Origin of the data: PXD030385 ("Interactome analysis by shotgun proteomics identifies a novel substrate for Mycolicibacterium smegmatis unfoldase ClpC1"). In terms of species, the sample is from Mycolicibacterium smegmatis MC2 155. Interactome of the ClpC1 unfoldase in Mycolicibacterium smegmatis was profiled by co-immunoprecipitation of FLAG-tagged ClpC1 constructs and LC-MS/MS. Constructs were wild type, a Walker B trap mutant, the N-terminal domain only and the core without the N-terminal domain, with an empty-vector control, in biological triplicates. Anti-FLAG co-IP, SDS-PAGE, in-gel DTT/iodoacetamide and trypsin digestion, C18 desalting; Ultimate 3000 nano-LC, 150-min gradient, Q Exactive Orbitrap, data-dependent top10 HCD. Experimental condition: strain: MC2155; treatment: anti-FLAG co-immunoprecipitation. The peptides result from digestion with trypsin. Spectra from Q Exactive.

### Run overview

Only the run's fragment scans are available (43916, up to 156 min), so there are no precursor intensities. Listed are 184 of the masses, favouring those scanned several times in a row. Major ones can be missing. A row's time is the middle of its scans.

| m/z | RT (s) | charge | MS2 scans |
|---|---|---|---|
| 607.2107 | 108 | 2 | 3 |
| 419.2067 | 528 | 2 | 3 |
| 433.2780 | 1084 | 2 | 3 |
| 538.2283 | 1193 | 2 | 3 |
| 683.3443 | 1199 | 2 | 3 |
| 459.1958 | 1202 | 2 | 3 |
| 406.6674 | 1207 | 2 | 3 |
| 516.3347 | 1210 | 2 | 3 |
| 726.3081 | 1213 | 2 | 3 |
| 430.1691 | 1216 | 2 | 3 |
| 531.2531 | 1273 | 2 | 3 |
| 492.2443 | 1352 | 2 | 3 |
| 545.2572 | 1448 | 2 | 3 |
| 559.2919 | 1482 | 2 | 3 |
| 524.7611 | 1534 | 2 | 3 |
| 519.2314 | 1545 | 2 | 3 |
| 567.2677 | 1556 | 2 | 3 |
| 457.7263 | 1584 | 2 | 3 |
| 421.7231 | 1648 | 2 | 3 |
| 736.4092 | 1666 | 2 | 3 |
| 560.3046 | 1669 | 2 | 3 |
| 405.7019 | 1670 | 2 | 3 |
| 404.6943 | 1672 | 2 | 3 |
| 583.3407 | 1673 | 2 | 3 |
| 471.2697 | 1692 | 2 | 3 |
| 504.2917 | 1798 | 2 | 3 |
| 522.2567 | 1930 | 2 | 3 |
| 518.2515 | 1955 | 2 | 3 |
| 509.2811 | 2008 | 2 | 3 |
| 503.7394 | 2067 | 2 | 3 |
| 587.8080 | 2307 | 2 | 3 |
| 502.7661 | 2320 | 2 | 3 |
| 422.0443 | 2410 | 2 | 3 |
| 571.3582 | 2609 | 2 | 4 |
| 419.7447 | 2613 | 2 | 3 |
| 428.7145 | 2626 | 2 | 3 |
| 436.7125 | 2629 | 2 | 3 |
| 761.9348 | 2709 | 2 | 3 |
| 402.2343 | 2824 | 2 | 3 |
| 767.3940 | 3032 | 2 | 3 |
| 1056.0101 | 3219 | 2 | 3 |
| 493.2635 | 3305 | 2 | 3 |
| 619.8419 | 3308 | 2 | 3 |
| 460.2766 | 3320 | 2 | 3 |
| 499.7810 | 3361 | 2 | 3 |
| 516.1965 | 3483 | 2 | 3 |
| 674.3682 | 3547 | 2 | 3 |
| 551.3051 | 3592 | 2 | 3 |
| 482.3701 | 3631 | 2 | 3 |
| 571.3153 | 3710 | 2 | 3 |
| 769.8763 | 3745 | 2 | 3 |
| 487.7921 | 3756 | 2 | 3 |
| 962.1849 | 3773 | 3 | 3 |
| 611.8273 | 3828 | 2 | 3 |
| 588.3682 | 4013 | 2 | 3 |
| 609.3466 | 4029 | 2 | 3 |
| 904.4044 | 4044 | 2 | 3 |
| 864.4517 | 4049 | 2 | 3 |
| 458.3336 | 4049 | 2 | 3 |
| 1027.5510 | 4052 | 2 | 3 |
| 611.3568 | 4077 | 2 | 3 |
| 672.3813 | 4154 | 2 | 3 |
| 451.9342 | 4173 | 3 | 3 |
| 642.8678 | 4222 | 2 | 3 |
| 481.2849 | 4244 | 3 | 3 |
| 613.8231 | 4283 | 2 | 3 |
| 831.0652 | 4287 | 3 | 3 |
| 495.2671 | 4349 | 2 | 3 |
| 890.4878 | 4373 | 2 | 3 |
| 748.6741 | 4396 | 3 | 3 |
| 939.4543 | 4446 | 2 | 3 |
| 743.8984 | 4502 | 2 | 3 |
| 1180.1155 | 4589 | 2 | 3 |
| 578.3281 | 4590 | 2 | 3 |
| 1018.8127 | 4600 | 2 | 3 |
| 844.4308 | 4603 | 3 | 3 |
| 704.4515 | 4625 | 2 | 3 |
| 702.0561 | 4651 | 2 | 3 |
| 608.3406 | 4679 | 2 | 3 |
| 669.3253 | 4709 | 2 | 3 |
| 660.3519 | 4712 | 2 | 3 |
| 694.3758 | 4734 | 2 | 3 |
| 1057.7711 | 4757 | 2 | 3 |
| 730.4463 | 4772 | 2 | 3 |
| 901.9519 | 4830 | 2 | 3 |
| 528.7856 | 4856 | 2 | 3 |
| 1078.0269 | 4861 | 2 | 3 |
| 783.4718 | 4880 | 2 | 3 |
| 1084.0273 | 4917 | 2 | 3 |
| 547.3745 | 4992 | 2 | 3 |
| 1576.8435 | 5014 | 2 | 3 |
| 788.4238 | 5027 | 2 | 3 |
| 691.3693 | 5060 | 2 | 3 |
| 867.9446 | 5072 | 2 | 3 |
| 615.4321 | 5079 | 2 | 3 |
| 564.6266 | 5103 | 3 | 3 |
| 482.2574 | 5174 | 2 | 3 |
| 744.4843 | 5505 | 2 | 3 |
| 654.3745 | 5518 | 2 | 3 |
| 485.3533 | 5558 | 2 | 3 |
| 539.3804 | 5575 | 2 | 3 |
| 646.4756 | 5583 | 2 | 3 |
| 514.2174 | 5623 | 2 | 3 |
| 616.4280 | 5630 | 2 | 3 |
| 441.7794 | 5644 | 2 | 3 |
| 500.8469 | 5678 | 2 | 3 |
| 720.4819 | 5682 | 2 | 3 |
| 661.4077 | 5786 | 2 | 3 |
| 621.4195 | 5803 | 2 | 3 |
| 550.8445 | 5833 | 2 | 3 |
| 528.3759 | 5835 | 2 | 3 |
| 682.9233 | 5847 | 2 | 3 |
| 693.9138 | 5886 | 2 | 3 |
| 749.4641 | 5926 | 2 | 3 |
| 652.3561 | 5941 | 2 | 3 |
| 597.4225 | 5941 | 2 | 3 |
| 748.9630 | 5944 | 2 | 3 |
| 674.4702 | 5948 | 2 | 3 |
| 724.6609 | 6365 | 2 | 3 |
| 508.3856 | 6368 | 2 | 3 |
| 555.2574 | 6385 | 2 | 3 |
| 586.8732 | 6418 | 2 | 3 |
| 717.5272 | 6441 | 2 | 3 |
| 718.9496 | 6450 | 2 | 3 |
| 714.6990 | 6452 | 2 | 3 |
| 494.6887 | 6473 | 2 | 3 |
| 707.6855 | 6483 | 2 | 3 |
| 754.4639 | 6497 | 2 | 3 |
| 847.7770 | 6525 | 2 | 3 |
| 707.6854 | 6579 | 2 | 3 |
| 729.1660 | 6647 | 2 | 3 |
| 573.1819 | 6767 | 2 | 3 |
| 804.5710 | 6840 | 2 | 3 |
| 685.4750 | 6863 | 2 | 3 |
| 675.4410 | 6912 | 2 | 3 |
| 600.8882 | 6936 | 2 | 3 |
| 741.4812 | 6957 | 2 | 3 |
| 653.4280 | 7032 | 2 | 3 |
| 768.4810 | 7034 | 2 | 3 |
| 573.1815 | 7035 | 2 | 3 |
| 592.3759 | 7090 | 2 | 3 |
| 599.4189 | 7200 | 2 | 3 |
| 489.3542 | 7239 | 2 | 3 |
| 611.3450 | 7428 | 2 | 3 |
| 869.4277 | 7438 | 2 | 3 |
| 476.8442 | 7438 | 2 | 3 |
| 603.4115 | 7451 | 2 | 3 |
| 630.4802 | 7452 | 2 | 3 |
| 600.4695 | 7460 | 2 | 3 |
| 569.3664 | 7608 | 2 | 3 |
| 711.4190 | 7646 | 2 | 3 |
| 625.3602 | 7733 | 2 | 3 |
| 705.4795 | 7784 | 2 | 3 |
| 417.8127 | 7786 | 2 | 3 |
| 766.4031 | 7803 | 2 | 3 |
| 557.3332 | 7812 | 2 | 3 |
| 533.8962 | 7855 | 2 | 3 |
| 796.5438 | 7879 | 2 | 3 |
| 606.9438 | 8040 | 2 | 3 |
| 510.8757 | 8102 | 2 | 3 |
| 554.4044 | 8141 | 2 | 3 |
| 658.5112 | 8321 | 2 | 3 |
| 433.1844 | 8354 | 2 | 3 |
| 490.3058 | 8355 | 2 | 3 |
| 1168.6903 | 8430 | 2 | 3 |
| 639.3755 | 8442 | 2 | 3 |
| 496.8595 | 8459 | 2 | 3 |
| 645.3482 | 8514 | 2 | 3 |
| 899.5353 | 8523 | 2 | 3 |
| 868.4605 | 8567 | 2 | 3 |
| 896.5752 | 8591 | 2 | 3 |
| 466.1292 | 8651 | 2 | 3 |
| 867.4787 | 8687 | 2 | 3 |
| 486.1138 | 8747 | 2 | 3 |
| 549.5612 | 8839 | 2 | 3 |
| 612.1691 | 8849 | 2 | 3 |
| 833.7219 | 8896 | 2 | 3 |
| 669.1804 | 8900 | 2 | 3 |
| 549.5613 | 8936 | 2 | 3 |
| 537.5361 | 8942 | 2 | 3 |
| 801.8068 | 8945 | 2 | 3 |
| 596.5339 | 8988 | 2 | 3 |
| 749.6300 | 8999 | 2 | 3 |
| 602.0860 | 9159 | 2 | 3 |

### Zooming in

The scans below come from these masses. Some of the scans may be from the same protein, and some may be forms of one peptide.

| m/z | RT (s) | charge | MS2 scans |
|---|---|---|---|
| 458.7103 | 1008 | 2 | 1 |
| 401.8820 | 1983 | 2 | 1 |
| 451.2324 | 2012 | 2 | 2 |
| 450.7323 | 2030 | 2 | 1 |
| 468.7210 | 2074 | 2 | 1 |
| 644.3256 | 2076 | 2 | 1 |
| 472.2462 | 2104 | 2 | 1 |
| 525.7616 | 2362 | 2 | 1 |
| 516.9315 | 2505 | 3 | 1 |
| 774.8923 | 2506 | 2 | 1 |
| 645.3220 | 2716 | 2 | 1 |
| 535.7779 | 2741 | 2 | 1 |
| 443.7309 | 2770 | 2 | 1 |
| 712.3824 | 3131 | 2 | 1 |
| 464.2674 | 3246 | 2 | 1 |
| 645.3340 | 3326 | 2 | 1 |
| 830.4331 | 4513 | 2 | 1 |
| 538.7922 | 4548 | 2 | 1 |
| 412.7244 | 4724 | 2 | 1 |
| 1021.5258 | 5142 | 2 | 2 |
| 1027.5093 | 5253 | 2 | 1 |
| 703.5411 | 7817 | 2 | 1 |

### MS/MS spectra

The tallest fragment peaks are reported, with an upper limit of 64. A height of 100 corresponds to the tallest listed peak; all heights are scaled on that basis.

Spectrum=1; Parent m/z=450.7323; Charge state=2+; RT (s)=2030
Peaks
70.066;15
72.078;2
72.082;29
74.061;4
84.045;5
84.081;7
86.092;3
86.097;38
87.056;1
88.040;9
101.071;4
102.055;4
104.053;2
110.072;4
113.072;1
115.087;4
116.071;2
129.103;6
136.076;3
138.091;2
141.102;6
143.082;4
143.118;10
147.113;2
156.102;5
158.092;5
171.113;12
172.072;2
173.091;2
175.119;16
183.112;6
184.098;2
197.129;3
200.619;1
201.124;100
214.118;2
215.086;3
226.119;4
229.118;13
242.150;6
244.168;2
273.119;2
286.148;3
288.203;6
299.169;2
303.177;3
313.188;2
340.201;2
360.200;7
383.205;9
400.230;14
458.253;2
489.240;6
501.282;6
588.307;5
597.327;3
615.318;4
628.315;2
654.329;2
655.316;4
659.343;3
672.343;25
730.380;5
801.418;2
Ion assignments:
* 175.119 = y1
* 303.177 = y2
* 400.230 = y3
* 501.282 = y4
* 615.318 = y5
* 672.343 = y6
* 229.118 = b2
* 158.092 = y1-NH3
* 286.148 = y2-NH3
* 383.205 = y3-NH3
* 654.329 = y6-H2O
* 655.316 = y6-NH3
* 88.040 = a1
* 201.124 = a2
* 172.072 = GN internal
* 226.119 = PQ internal
* 273.119 = GNT internal
* 70.066 = imm. P
* 74.061 = imm. T
* 84.045 = imm. Q-NH3
* 86.097 = imm. L/I
* 87.056 = imm. N
* 101.071 = imm. Q
Proposed peptide: DLGNTPQR
Confidence in the match: 0.99
Close rivals: none
Likely co-fragmented peptide: VAAAVEGAGR, 2+, precursor 450.75. Ions: b2 171.113, b3 242.150, b4 313.188, y4 360.200, y5 489.240, y6 588.307, y7 659.343, y8 730.380, y9 801.418

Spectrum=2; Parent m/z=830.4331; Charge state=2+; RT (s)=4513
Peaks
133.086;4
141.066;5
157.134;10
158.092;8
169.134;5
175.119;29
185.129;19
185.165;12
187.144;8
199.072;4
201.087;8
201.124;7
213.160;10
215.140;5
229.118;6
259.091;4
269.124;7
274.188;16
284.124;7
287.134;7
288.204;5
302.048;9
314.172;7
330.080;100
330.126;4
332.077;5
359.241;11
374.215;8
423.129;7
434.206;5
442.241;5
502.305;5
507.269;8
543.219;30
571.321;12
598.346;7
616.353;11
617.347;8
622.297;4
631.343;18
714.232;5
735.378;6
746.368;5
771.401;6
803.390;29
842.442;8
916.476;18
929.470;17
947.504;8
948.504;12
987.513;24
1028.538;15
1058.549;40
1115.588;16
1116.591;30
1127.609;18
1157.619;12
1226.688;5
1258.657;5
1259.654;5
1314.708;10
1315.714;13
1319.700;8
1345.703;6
Ion assignments:
* 175.119 = y1
* 288.204 = y2
* 359.241 = y3
* 571.321 = y5
* 771.401 = y7
* 842.442 = y8
* 929.470 = y9
* 1028.538 = y10
* 1127.609 = y11
* 1226.688 = y12
* 287.134 = b3
* 434.206 = b4
* 158.092 = y1-NH3
* 141.066 = b2-H2O
* 269.124 = b3-H2O
* 284.124 = PDA internal
Proposed peptide: GTQFVVVSAAEPDALR
Confidence in the match: 0.90
Close rivals: none
Likely co-fragmented peptide: LAESTVAALGDEVEVR, 2+, precursor 829.94. Ions: b2 185.129, y2 274.188, b3 314.172, y5 631.343, y6 746.368, y7 803.390, y8 916.476, y9 987.513, y10 1058.549, y11 1157.619, y13 1345.703

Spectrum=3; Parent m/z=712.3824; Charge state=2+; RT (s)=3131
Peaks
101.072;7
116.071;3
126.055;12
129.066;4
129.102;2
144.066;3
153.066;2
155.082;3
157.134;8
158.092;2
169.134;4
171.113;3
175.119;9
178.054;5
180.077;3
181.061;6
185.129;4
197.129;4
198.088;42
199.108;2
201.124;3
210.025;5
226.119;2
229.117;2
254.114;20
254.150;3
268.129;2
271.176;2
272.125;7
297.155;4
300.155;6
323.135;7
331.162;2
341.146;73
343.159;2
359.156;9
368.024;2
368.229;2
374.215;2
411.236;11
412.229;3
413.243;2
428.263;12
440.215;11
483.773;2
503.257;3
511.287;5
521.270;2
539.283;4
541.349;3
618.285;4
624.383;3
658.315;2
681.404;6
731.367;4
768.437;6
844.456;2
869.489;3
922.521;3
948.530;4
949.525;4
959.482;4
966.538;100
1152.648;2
Ion assignments:
* 175.119 = y1
* 428.263 = y4
* 624.383 = y6
* 681.404 = y7
* 768.437 = y8
* 869.489 = y9
* 966.538 = y10
* 483.773 = y10++
* 1152.648 = y12
* 144.066 = b1
* 272.125 = b2
* 359.156 = b3
* 158.092 = y1-NH3
* 411.236 = y4-NH3
* 948.530 = y10-H2O
* 254.114 = b2-H2O
* 341.146 = b3-H2O
* 440.215 = b4-H2O
* 116.071 = a1
* 331.162 = a3
* 155.082 = GP internal
* 169.134 = VP-CO internal
* 171.113 = PT-CO internal
* 197.129 = VP internal
* 199.108 = PT internal
* 254.150 = GPV internal
* 343.159 = PTSG internal
* 539.283 = PTSGPV internal
* 101.072 = imm. Q
* 949.525 = y10-H2O isotope
Proposed peptide: [Acetyl]-TQSVPTSGPVPGVR
Confidence in the match: 0.99
Close rivals: none

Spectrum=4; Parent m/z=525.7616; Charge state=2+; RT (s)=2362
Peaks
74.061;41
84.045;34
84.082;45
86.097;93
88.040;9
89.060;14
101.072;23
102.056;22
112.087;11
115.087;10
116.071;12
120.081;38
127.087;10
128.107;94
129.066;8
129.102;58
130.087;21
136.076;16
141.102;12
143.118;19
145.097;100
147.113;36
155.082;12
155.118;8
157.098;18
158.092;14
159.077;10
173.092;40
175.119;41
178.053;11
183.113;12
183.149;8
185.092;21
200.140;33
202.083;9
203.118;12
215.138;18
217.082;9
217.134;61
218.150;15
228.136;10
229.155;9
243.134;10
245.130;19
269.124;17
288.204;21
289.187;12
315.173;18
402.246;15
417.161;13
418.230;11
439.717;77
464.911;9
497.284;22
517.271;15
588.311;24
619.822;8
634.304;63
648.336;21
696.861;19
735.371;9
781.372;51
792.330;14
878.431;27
Ion assignments:
* 147.113 = y1
* 218.150 = y2
* 289.187 = y3
* 418.230 = y4
* 634.304 = y6
* 781.372 = y7
* 878.431 = y8
* 439.717 = y8++
* 173.092 = b2
* 129.102 = y1-H2O
* 130.087 = y1-NH3
* 200.140 = y2-H2O
* 155.082 = b2-H2O
* 74.061 = a1
* 145.097 = a2
* 417.161 = SEEA internal
* 84.045 = imm. E-H2O
* 84.082 = imm. K-NH3
* 102.056 = imm. E
* 120.081 = imm. F
Proposed peptide: TAPFSEEAAK
Confidence in the match: 0.99
Close rivals: none

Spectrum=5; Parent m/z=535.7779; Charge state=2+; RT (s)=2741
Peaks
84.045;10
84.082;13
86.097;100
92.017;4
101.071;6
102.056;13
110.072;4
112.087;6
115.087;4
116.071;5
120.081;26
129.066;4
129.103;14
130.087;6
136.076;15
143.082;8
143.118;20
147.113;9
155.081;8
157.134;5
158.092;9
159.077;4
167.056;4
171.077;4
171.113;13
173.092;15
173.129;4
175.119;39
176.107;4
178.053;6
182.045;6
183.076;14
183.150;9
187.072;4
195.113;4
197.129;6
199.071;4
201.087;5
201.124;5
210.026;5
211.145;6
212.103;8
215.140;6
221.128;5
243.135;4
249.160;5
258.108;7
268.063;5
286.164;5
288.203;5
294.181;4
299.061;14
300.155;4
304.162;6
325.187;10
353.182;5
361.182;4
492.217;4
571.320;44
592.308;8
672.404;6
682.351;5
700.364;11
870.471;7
Ion assignments:
* 175.119 = y1
* 361.182 = y3
* 571.320 = y5
* 286.164 = y5++
* 700.364 = y6
* 870.471 = y8
* 201.087 = b2
* 258.108 = b3
* 158.092 = y1-NH3
* 682.351 = y6-H2O
* 183.076 = b2-H2O
* 353.182 = b4-H2O
* 102.056 = a1
* 173.092 = a2
* 101.071 = AG-CO internal
* 129.066 = AG internal
* 143.118 = GL-CO internal
* 159.077 = AD-CO internal
* 171.113 = GL internal
* 183.150 = PL-CO internal
* 187.072 = AD internal
* 211.145 = PL internal
* 215.140 = LE-CO internal
* 243.135 = LE internal
* 300.155 = GLE internal
* 84.045 = imm. E-H2O
* 86.097 = imm. L/I
* 112.087 = imm. R-NH3
Proposed peptide: EAGLEPLADR
Confidence in the match: 0.99
Close rivals: none

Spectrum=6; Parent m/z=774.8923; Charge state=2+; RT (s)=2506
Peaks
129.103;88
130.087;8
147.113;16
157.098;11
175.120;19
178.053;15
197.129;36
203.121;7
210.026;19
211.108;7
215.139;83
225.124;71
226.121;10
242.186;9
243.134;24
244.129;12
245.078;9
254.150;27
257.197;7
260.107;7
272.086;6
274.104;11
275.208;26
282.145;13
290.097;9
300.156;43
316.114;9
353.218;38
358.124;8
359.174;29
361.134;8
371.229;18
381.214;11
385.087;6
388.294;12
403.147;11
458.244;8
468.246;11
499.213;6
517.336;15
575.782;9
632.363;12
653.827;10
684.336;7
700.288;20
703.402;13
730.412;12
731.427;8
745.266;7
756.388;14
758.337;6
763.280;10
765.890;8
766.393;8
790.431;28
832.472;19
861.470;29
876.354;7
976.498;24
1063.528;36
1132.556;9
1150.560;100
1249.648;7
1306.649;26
Ion assignments:
* 147.113 = y1
* 275.208 = y2
* 388.294 = y3
* 517.336 = y4
* 632.363 = y5
* 703.402 = y6
* 790.431 = y7
* 861.470 = y8
* 976.498 = y9
* 1063.528 = y10
* 1150.560 = y11
* 575.782 = y11++
* 1306.649 = y13
* 653.827 = y13++
* 243.134 = b2
* 300.156 = b3
* 129.103 = y1-H2O
* 130.087 = y1-NH3
* 257.197 = y2-H2O
* 1132.556 = y11-H2O
* 225.124 = b2-H2O
* 282.145 = b3-H2O
* 381.214 = b4-H2O
* 468.246 = b5-H2O
* 215.139 = a2
* 765.890 = precursor-H2O++
* 157.098 = GV internal
* 226.121 = GVS-H2O internal
* 242.186 = IK internal
* 244.129 = GVS internal
* 245.078 = DE internal
* 272.086 = SSD-H2O internal
* 274.104 = SDA internal
* 290.097 = SSD internal
* 316.114 = ADE internal
* 353.218 = EIK-H2O internal
* 361.134 = SSDA internal
* 371.229 = EIK internal
* 403.147 = SADE internal
* 766.393 = precursor-H2O++ isotope
Proposed peptide: ELGVSSDASADEIKK
Confidence in the match: 0.99
Close rivals: none

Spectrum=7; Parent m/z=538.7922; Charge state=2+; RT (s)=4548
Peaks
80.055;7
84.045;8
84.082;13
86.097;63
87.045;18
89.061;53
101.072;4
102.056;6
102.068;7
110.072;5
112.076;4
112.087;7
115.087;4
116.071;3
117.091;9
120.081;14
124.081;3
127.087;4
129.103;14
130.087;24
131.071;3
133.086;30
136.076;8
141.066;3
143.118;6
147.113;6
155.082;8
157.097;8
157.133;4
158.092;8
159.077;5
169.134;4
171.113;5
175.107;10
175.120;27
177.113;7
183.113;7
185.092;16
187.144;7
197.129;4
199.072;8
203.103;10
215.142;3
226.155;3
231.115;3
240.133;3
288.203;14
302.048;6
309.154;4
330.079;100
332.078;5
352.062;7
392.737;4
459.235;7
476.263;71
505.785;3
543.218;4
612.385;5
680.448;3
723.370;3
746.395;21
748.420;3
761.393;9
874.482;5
Ion assignments:
* 175.120 = y1
* 476.263 = y4
* 761.393 = y7
* 874.482 = y8
* 203.103 = b2
* 158.092 = y1-NH3
* 459.235 = y4-NH3
* 185.092 = b2-H2O
* 175.107 = a2
* 86.097 = imm. L/I
* 112.087 = imm. R-NH3
* 120.081 = imm. F
Proposed peptide: TTLGLDPGFR
Confidence in the match: 0.90
Close rivals: none

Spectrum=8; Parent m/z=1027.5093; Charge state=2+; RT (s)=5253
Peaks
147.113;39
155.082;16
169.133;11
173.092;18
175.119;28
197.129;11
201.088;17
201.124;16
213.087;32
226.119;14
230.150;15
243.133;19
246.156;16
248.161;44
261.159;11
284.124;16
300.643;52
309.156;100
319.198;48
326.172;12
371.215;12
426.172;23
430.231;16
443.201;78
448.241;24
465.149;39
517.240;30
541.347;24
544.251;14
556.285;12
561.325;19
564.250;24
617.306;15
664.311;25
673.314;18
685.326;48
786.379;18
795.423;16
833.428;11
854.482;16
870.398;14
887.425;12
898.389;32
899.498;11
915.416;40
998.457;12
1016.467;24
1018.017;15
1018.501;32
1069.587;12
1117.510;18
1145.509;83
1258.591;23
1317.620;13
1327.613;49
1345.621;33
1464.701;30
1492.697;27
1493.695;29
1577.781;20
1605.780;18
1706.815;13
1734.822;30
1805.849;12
Ion assignments:
* 147.113 = y1
* 248.161 = y2
* 319.198 = y3
* 448.241 = y4
* 561.325 = y5
* 795.423 = y7
* 443.201 = b4
* 556.285 = b5
* 685.326 = b6
* 786.379 = b7
* 915.416 = b8
* 1016.467 = b9
* 1145.509 = b10
* 1258.591 = b11
* 1345.621 = b12
* 673.314 = b12++
* 1492.697 = b13
* 1605.780 = b14
* 1734.822 = b15
* 1805.849 = b16
* 230.150 = y2-H2O
* 430.231 = y4-H2O
* 426.172 = b4-NH3
* 898.389 = b8-NH3
* 998.457 = b9-H2O
* 564.250 = b10-H2O++
* 1327.613 = b12-H2O
* 664.311 = b12-H2O++
* 887.425 = a8
* 1117.510 = a10
* 1464.701 = a13
* 1577.781 = a14
* 1706.815 = a15
* 1018.501 = precursor-NH3++
* 155.082 = AT-H2O internal
* 173.092 = AT internal
* 201.088 = EA internal
* 201.124 = LS internal
* 243.133 = LE internal
* 261.159 = FL internal
* 1493.695 = b13 isotope
Proposed peptide: RGNDLETETELSFLEATK with an M+1 precursor
Confidence in the match: 0.99
Close rivals: none

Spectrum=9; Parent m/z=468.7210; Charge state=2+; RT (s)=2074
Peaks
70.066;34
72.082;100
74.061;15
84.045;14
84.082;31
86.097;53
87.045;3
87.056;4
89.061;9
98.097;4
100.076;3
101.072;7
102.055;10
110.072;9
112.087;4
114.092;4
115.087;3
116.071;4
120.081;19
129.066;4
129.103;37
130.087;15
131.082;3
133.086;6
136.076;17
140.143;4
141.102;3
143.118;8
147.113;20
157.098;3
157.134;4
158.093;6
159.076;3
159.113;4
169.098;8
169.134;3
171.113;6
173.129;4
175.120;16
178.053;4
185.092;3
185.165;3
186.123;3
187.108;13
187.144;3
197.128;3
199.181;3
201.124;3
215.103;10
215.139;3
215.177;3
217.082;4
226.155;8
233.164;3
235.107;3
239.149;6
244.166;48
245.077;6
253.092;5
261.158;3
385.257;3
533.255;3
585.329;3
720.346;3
Ion assignments:
* 147.113 = y1
* 244.166 = y2
* 215.103 = b2
* 129.103 = y1-H2O
* 130.087 = y1-NH3
* 226.155 = y2-H2O
* 187.108 = a2
* 70.066 = imm. P
* 72.082 = imm. V
* 84.045 = imm. E-H2O
* 84.082 = imm. K-NH3
* 102.055 = imm. E
* 136.076 = imm. Y
Proposed peptide: VDEYADPK
Confidence in the match: 0.90
Close rivals: none

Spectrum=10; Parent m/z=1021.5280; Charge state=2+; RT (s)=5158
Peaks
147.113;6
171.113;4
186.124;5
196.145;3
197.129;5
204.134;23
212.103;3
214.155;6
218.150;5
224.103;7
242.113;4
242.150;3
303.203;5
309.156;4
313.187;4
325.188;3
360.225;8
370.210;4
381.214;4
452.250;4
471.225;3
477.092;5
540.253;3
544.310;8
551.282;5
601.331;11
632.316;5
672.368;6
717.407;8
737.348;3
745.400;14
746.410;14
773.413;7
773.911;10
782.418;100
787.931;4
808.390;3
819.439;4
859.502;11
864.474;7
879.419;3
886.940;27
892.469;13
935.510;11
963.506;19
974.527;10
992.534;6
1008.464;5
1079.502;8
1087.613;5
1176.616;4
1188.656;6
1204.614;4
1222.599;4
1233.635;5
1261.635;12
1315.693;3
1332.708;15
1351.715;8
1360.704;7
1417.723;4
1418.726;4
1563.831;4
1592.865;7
Ion assignments:
* 147.113 = y1
* 218.150 = y2
* 381.214 = y3
* 452.250 = y4
* 1222.599 = y12
* 886.940 = y17++
* 171.113 = b2
Proposed peptide: VAVPPNLEGEAAEALEAYAK
Confidence in the match: 0.90
Close rivals: none

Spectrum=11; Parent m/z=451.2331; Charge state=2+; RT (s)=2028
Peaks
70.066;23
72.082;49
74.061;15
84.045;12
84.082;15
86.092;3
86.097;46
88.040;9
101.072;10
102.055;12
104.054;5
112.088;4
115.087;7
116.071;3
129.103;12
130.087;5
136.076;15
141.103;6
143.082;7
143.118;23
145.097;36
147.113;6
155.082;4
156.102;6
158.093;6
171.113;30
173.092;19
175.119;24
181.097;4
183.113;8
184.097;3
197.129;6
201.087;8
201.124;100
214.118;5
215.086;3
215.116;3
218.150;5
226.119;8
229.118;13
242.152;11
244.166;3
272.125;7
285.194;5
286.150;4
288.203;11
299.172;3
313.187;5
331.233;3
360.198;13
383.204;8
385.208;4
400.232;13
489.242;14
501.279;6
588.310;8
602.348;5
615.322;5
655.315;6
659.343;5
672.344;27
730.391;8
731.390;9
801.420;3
Ion assignments:
* 175.119 = y1
* 400.232 = y3
* 501.279 = y4
* 615.322 = y5
* 672.344 = y6
* 229.118 = b2
* 158.093 = y1-NH3
* 286.150 = y2-NH3
* 383.204 = y3-NH3
* 655.315 = y6-NH3
* 88.040 = a1
* 201.124 = a2
* 70.066 = imm. P
* 74.061 = imm. T
* 84.045 = imm. Q-NH3
* 86.097 = imm. L/I
* 101.072 = imm. Q
* 112.088 = imm. R-NH3
Proposed peptide: DLGNTPQR with an M+1 precursor
Confidence in the match: 0.99
Close rivals: none

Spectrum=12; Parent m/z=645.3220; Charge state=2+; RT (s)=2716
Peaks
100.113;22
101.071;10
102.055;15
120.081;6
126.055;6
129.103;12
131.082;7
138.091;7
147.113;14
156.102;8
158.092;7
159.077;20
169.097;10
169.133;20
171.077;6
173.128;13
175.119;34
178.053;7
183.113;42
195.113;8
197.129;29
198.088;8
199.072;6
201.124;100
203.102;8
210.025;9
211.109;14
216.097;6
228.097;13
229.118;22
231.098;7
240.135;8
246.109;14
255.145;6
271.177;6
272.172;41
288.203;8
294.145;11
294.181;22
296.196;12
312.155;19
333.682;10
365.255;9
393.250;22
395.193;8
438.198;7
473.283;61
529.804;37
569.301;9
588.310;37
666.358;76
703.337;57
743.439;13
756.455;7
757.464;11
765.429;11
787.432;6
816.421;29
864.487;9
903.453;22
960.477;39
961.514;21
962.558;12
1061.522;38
Ion assignments:
* 175.119 = y1
* 288.203 = y2
* 473.283 = y4
* 588.310 = y5
* 703.337 = y6
* 816.421 = y7
* 903.453 = y8
* 960.477 = y9
* 1061.522 = y10
* 229.118 = b2
* 158.092 = y1-NH3
* 271.177 = y2-NH3
* 211.109 = b2-H2O
* 312.155 = b3-H2O
* 102.055 = a1
* 201.124 = a2
* 131.082 = TG-CO internal
* 159.077 = TG internal
* 228.097 = TGS-H2O internal
* 246.109 = TGS internal
* 101.071 = imm. Q
Proposed peptide: EVTGSLDDGQLR
Confidence in the match: 0.99
Close rivals: none

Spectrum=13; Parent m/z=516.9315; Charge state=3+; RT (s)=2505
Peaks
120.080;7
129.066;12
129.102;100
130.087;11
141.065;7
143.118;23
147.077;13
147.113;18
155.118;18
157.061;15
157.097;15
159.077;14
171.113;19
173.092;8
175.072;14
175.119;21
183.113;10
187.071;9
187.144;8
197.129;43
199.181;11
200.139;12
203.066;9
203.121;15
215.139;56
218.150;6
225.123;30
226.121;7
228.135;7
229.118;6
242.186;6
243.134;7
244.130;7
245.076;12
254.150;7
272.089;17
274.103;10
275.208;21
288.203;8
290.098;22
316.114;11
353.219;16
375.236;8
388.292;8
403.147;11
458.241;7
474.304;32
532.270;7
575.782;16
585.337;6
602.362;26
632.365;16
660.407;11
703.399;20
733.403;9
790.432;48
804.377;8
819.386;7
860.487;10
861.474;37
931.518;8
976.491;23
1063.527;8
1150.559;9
Same neutral mass as scan 6, in a different charge state and at about the same time. The peaks in common include scan 6's y5, y6, y7, y8, y9, y10, y11 and y11++.
Ion assignments:
* 147.113 = y1
* 275.208 = y2
* 388.292 = y3
* 632.365 = y5
* 703.399 = y6
* 790.432 = y7
* 861.474 = y8
* 976.491 = y9
* 1063.527 = y10
* 532.270 = y10++
* 1150.559 = y11
* 575.782 = y11++
* 243.134 = b2
* 129.102 = y1-H2O
* 130.087 = y1-NH3
* 225.123 = b2-H2O
* 215.139 = a2
* 226.121 = GVS-H2O internal
* 244.130 = GVS internal
* 272.089 = SSD-H2O internal
* 274.103 = SDA internal
* 290.098 = SSD internal
* 316.114 = ADE internal
* 403.147 = SADE internal
Proposed peptide: ELGVSSDASADEIKK
Confidence in the match: 0.99
Close rivals: none

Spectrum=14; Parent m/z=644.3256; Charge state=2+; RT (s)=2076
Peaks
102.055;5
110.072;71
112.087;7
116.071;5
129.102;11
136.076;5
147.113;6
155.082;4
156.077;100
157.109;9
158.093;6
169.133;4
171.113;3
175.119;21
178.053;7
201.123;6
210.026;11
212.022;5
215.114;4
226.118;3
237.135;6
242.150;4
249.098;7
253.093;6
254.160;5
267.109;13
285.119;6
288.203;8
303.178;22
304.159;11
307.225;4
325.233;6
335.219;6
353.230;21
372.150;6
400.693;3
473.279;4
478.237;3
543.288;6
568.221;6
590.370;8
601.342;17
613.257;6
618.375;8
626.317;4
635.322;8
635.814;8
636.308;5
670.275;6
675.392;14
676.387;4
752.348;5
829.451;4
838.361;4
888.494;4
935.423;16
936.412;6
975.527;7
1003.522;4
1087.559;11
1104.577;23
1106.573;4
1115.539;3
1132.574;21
Ion assignments:
* 156.077 = y1
* 285.119 = y2
* 372.150 = y3
* 613.257 = y6
* 670.275 = y7
* 838.361 = y9
* 935.423 = y10
* 254.160 = b2
* 353.230 = b3
* 618.375 = b6
* 675.392 = b7
* 1003.522 = b11
* 1132.574 = b12
* 267.109 = y2-H2O
* 237.135 = b2-NH3
* 335.219 = b3-H2O
* 601.342 = b6-NH3
* 1115.539 = b12-NH3
* 325.233 = a3
* 1104.577 = a12
* 635.322 = precursor-H2O++
* 635.814 = precursor-NH3++
* 155.082 = GP internal
* 226.118 = PAG internal
* 102.055 = imm. E
* 110.072 = imm. H
* 112.087 = imm. R-NH3
Proposed peptide: RPVPPAGPGSSEH
Confidence in the match: 0.99
Close rivals: none

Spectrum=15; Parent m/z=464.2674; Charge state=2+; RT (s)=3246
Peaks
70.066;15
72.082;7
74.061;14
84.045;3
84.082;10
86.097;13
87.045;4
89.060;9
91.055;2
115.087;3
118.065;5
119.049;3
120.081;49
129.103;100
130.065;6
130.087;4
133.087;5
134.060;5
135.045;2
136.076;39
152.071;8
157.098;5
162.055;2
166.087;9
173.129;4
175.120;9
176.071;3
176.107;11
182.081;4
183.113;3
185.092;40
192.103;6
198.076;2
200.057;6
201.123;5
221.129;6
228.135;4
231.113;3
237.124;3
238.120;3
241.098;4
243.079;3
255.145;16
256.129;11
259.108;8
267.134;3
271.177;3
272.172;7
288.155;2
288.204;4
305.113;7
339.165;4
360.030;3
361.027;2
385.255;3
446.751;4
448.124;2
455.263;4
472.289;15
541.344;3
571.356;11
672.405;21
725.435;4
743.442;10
Ion assignments: -
Proposed peptide: unknown

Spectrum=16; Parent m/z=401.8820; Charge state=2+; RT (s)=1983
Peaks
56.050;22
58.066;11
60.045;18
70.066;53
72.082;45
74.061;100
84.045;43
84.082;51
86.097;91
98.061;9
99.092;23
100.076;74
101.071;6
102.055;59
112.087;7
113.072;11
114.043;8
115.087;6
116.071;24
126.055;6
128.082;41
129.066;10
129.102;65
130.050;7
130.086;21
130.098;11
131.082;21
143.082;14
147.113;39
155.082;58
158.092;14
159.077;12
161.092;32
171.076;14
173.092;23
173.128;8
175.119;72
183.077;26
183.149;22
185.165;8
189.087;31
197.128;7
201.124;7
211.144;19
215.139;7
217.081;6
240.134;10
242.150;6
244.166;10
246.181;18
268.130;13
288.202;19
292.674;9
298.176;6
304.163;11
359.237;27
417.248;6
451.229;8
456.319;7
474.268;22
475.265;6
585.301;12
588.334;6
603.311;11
Ion assignments: -
Proposed peptide: none found

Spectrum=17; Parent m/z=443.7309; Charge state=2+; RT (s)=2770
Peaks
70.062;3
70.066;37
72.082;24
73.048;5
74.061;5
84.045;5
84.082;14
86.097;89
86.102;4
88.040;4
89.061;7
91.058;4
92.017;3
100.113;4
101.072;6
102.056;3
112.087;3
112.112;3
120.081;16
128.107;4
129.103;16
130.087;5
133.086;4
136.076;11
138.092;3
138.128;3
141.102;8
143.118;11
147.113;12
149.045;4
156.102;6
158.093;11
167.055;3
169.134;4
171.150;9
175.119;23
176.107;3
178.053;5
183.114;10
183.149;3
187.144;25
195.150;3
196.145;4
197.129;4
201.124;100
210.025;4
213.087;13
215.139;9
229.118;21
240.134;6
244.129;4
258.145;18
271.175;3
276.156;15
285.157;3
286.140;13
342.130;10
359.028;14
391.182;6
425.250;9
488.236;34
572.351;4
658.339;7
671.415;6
Ion assignments:
* 147.113 = y1
* 276.156 = y2
* 391.182 = y3
* 488.236 = y4
* 658.339 = y6
* 229.118 = b2
* 286.140 = b3
* 129.103 = y1-H2O
* 130.087 = y1-NH3
* 88.040 = a1
* 201.124 = a2
* 258.145 = a3
* 213.087 = PD internal
* 342.130 = PDE internal
* 70.066 = imm. P
* 84.045 = imm. E-H2O
* 84.082 = imm. K-NH3
* 86.097 = imm. L/I
* 102.056 = imm. E
Proposed peptide: DLGIPDEK
Confidence in the match: 0.99
Close rivals: none

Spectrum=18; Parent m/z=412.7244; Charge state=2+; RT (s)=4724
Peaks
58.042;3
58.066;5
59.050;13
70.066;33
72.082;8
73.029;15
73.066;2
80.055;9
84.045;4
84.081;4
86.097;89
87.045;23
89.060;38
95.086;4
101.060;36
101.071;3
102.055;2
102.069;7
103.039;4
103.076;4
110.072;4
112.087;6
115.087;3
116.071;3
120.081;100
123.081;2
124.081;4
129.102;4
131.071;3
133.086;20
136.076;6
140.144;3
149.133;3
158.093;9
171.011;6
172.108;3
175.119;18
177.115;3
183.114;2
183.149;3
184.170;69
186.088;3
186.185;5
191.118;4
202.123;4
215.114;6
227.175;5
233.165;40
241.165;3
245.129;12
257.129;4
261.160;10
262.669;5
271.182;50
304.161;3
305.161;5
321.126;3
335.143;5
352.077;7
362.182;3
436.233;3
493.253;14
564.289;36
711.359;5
Ion assignments:
* 175.119 = y1
* 436.233 = y4
* 493.253 = y5
* 564.289 = y6
* 711.359 = y7
* 261.160 = b2
* 158.093 = y1-NH3
* 215.114 = y2-NH3
* 362.182 = y3-NH3
* 233.165 = a2
* 186.088 = AGG internal
* 86.097 = imm. L/I
* 112.087 = imm. R-NH3
* 120.081 = imm. F
Proposed peptide: LFAGGFGR
Confidence in the match: 0.99
Close rivals: none

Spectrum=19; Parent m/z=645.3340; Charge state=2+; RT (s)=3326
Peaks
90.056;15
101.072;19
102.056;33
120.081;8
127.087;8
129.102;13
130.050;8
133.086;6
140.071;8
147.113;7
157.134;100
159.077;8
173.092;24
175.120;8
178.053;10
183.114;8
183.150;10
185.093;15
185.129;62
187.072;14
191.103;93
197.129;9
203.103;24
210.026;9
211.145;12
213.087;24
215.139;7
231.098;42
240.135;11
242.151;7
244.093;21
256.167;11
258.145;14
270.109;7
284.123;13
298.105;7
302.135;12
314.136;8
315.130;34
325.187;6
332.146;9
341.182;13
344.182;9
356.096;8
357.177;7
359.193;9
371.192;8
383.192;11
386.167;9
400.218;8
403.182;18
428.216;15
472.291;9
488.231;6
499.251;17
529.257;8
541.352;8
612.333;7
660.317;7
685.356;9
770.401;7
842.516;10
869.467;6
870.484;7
Ion assignments:
* 90.056 = y1
* 191.103 = y2
* 185.129 = b2
* 256.167 = b3
* 371.192 = b4
* 499.251 = b5
* 612.333 = b6
* 770.401 = b8
* 869.467 = b9
* 173.092 = y2-H2O
* 302.135 = y3-H2O
* 403.182 = y4-H2O
* 660.317 = y7-H2O
* 157.134 = a2
* 240.135 = TGV-H2O internal
* 258.145 = TGV internal
* 314.136 = TET-H2O internal
* 315.130 = ADQ internal
* 332.146 = TET internal
* 357.177 = DQI internal
* 359.193 = TGVT internal
* 400.218 = QITG internal
* 428.216 = IADQ internal
* 101.072 = imm. Q
* 102.056 = imm. E
Proposed peptide: AIADQITGVTETA
Confidence in the match: 0.99
Close rivals: none

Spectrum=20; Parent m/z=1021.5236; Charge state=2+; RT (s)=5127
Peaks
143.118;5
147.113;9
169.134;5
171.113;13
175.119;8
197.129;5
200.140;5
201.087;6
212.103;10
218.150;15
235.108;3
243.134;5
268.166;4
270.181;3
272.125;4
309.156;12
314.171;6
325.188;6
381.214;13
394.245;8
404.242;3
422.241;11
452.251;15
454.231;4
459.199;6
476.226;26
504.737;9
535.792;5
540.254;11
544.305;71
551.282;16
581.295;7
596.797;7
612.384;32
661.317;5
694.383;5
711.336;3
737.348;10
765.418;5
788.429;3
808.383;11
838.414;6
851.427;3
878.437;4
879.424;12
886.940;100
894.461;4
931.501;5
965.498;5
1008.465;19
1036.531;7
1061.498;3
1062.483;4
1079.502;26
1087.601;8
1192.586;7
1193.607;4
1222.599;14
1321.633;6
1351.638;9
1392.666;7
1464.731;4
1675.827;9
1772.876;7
The same precursor as scan 10. Shared peaks include that scan's b2, y1, y2, y3, y4, y12 and y17++.
Ion assignments:
* 147.113 = y1
* 218.150 = y2
* 381.214 = y3
* 452.251 = y4
* 581.295 = y5
* 694.383 = y6
* 765.418 = y7
* 894.461 = y8
* 965.498 = y9
* 1036.531 = y10
* 1222.599 = y12
* 1351.638 = y13
* 1464.731 = y14
* 1675.827 = y16
* 838.414 = y16++
* 1772.876 = y17
* 886.940 = y17++
* 171.113 = b2
* 270.181 = b3
* 200.140 = y2-H2O
* 143.118 = a2
* 268.166 = AVP internal
* 272.125 = EAA internal
* 309.156 = PPN internal
* 314.171 = EAL internal
* 325.188 = PNL internal
* 422.241 = PPNL internal
* 454.231 = PNLE internal
* 551.282 = PPNLE internal
Proposed peptide: VAVPPNLEGEAAEALEAYAK
Confidence in the match: 0.99
Close rivals: none

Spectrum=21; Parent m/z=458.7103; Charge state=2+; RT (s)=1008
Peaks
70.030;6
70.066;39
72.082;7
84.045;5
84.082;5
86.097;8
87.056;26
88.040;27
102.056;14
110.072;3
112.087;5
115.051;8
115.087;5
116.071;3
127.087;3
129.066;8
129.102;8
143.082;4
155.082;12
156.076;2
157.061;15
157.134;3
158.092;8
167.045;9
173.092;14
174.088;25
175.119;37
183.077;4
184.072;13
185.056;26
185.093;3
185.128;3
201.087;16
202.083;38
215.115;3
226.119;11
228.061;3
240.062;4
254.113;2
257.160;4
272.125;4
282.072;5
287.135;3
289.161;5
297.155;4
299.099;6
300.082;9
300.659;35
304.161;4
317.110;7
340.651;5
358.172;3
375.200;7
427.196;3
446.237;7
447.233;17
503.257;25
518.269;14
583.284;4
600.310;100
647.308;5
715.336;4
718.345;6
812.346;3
Ion assignments:
* 175.119 = y1
* 304.161 = y2
* 375.200 = y3
* 446.237 = y4
* 503.257 = y5
* 600.310 = y6
* 300.659 = y6++
* 715.336 = y7
* 358.172 = y7++
* 202.083 = b2
* 317.110 = b3
* 158.092 = y1-NH3
* 287.135 = y2-NH3
* 583.284 = y6-NH3
* 184.072 = b2-H2O
* 185.056 = b2-NH3
* 299.099 = b3-H2O
* 300.082 = b3-NH3
* 87.056 = a1
* 174.088 = a2
* 115.087 = AA-CO internal
* 127.087 = PG-CO internal
* 129.066 = GA internal
* 143.082 = AA internal
* 155.082 = PG internal
* 173.092 = AE-CO internal
* 183.077 = AE-H2O internal
* 201.087 = AE internal
* 226.119 = PGA internal
* 254.113 = AAE-H2O internal
* 272.125 = AAE internal
* 297.155 = PGAA internal
* 70.066 = imm. P
* 84.045 = imm. E-H2O
* 88.040 = imm. D
* 102.056 = imm. E
* 112.087 = imm. R-NH3
Proposed peptide: NSDPGAAER
Confidence in the match: 0.99
Close rivals: none

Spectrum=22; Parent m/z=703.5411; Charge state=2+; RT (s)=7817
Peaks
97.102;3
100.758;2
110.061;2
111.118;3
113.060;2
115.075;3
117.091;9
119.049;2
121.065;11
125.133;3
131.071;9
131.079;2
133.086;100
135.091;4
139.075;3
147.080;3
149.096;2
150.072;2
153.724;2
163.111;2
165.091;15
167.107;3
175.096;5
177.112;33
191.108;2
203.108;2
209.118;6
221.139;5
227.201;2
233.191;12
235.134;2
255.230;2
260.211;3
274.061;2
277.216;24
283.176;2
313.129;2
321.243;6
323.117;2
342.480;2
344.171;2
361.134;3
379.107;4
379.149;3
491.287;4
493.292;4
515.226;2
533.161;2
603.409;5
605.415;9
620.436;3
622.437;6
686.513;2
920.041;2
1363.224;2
Ion assignments: -
Proposed peptide: not identified

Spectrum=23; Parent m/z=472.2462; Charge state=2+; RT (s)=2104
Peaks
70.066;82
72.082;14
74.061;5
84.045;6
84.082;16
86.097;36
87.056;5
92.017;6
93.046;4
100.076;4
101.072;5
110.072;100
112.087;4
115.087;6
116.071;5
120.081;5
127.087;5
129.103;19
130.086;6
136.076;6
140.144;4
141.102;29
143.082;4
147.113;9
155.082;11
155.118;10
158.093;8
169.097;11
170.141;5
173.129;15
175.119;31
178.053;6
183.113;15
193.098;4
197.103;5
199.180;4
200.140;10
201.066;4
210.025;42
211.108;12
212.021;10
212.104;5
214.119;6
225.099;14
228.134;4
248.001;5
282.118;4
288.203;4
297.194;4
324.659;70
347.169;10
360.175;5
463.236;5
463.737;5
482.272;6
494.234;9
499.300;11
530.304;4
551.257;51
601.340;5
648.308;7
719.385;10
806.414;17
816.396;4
Ion assignments:
* 175.119 = y1
* 288.203 = y2
* 499.300 = y5
* 719.385 = y7
* 806.414 = y8
* 225.099 = b2
* 282.118 = b3
* 158.093 = y1-NH3
* 482.272 = y5-NH3
* 197.103 = a2
* 463.236 = precursor-H2O++
* 212.104 = PGG internal
* 228.134 = GGL internal
* 70.066 = imm. P
* 86.097 = imm. L/I
* 110.072 = imm. H
* 112.087 = imm. R-NH3
* 136.076 = imm. Y
* 463.737 = precursor-H2O++ isotope
Proposed peptide: HSGYPGGLR
Confidence in the match: 0.90
Close rivals: none

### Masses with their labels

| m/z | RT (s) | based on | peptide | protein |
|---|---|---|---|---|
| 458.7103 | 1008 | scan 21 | NSDPGAAER | dnaJ |
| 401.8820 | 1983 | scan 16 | unknown | - |
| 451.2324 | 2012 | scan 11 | DLGNTPQR with an M+1 precursor | Anion-transporting ATPase (I7GFH8) |
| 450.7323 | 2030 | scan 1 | DLGNTPQR | Anion-transporting ATPase (I7GFH8) |
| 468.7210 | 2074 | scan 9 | VDEYADPK | 35 kDa protein (A0QVU2) |
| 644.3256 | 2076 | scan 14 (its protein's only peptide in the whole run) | RPVPPAGPGSSEH | LpqE protein (I7GFE1) (rests on one peptide) |
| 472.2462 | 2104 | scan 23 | HSGYPGGLR | rplM |
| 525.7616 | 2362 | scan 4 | TAPFSEEAAK | RNA binding protein, contains S1 domain (Putative transcriptional accessory protein, RNA binding) (I7G9M1) |
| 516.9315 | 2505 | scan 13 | ELGVSSDASADEIKK | dnaJ |
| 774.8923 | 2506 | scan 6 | ELGVSSDASADEIKK | dnaJ |
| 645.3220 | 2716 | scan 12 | EVTGSLDDGQLR | RNA binding protein, contains S1 domain (Putative transcriptional accessory protein, RNA binding) (I7G9M1) |
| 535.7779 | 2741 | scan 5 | EAGLEPLADR | RNA binding protein, contains S1 domain (Putative transcriptional accessory protein, RNA binding) (I7G9M1) |
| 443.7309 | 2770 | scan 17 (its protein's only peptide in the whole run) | DLGIPDEK | Acetyl-CoA acetyltransferase (A0R466) (rests on one peptide) |
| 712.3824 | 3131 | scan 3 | [Acetyl]-TQSVPTSGPVPGVR | RNA binding protein, contains S1 domain (Putative transcriptional accessory protein, RNA binding) (I7G9M1) |
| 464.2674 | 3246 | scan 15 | unknown | - |
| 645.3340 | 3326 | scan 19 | AIADQITGVTETA | Anion-transporting ATPase (I7GFH8) |
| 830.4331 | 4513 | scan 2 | GTQFVVVSAAEPDALR | Anion-transporting ATPase (I7GFH8) |
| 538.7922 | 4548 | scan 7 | TTLGLDPGFR | RNA binding protein, contains S1 domain (Putative transcriptional accessory protein, RNA binding) (I7G9M1) |
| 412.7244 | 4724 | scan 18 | LFAGGFGR | dnaJ |
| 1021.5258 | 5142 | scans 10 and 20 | VAVPPNLEGEAAEALEAYAK | dnaJ |
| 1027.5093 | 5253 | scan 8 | RGNDLETETELSFLEATK with an M+1 precursor | dnaJ |
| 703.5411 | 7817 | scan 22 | unknown | - |

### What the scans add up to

- Scans 1, 2, 11 and 19: 3 peptides of Anion-transporting ATPase (MSMEI_6034, I7GFH8). These scans cover residues 69-76, 246-261 and 364-376 of its 376 residues.
- Scans 3, 4, 5, 7 and 12: 5 peptides of RNA binding protein, contains S1 domain (Putative transcriptional accessory protein, RNA binding) (MSMEI_2765, I7G9M1). These scans cover residues 2-15, 54-65, 131-140, 201-210 and 334-343 of its 800 residues.
- Scans 6, 8, 10, 13, 18, 20 and 21: 5 peptides of Chaperone protein DnaJ (dnaJ, A0QQD0). These scans cover residues 14-28, 42-50, 76-83, 141-158 and 354-373 of its 390 residues.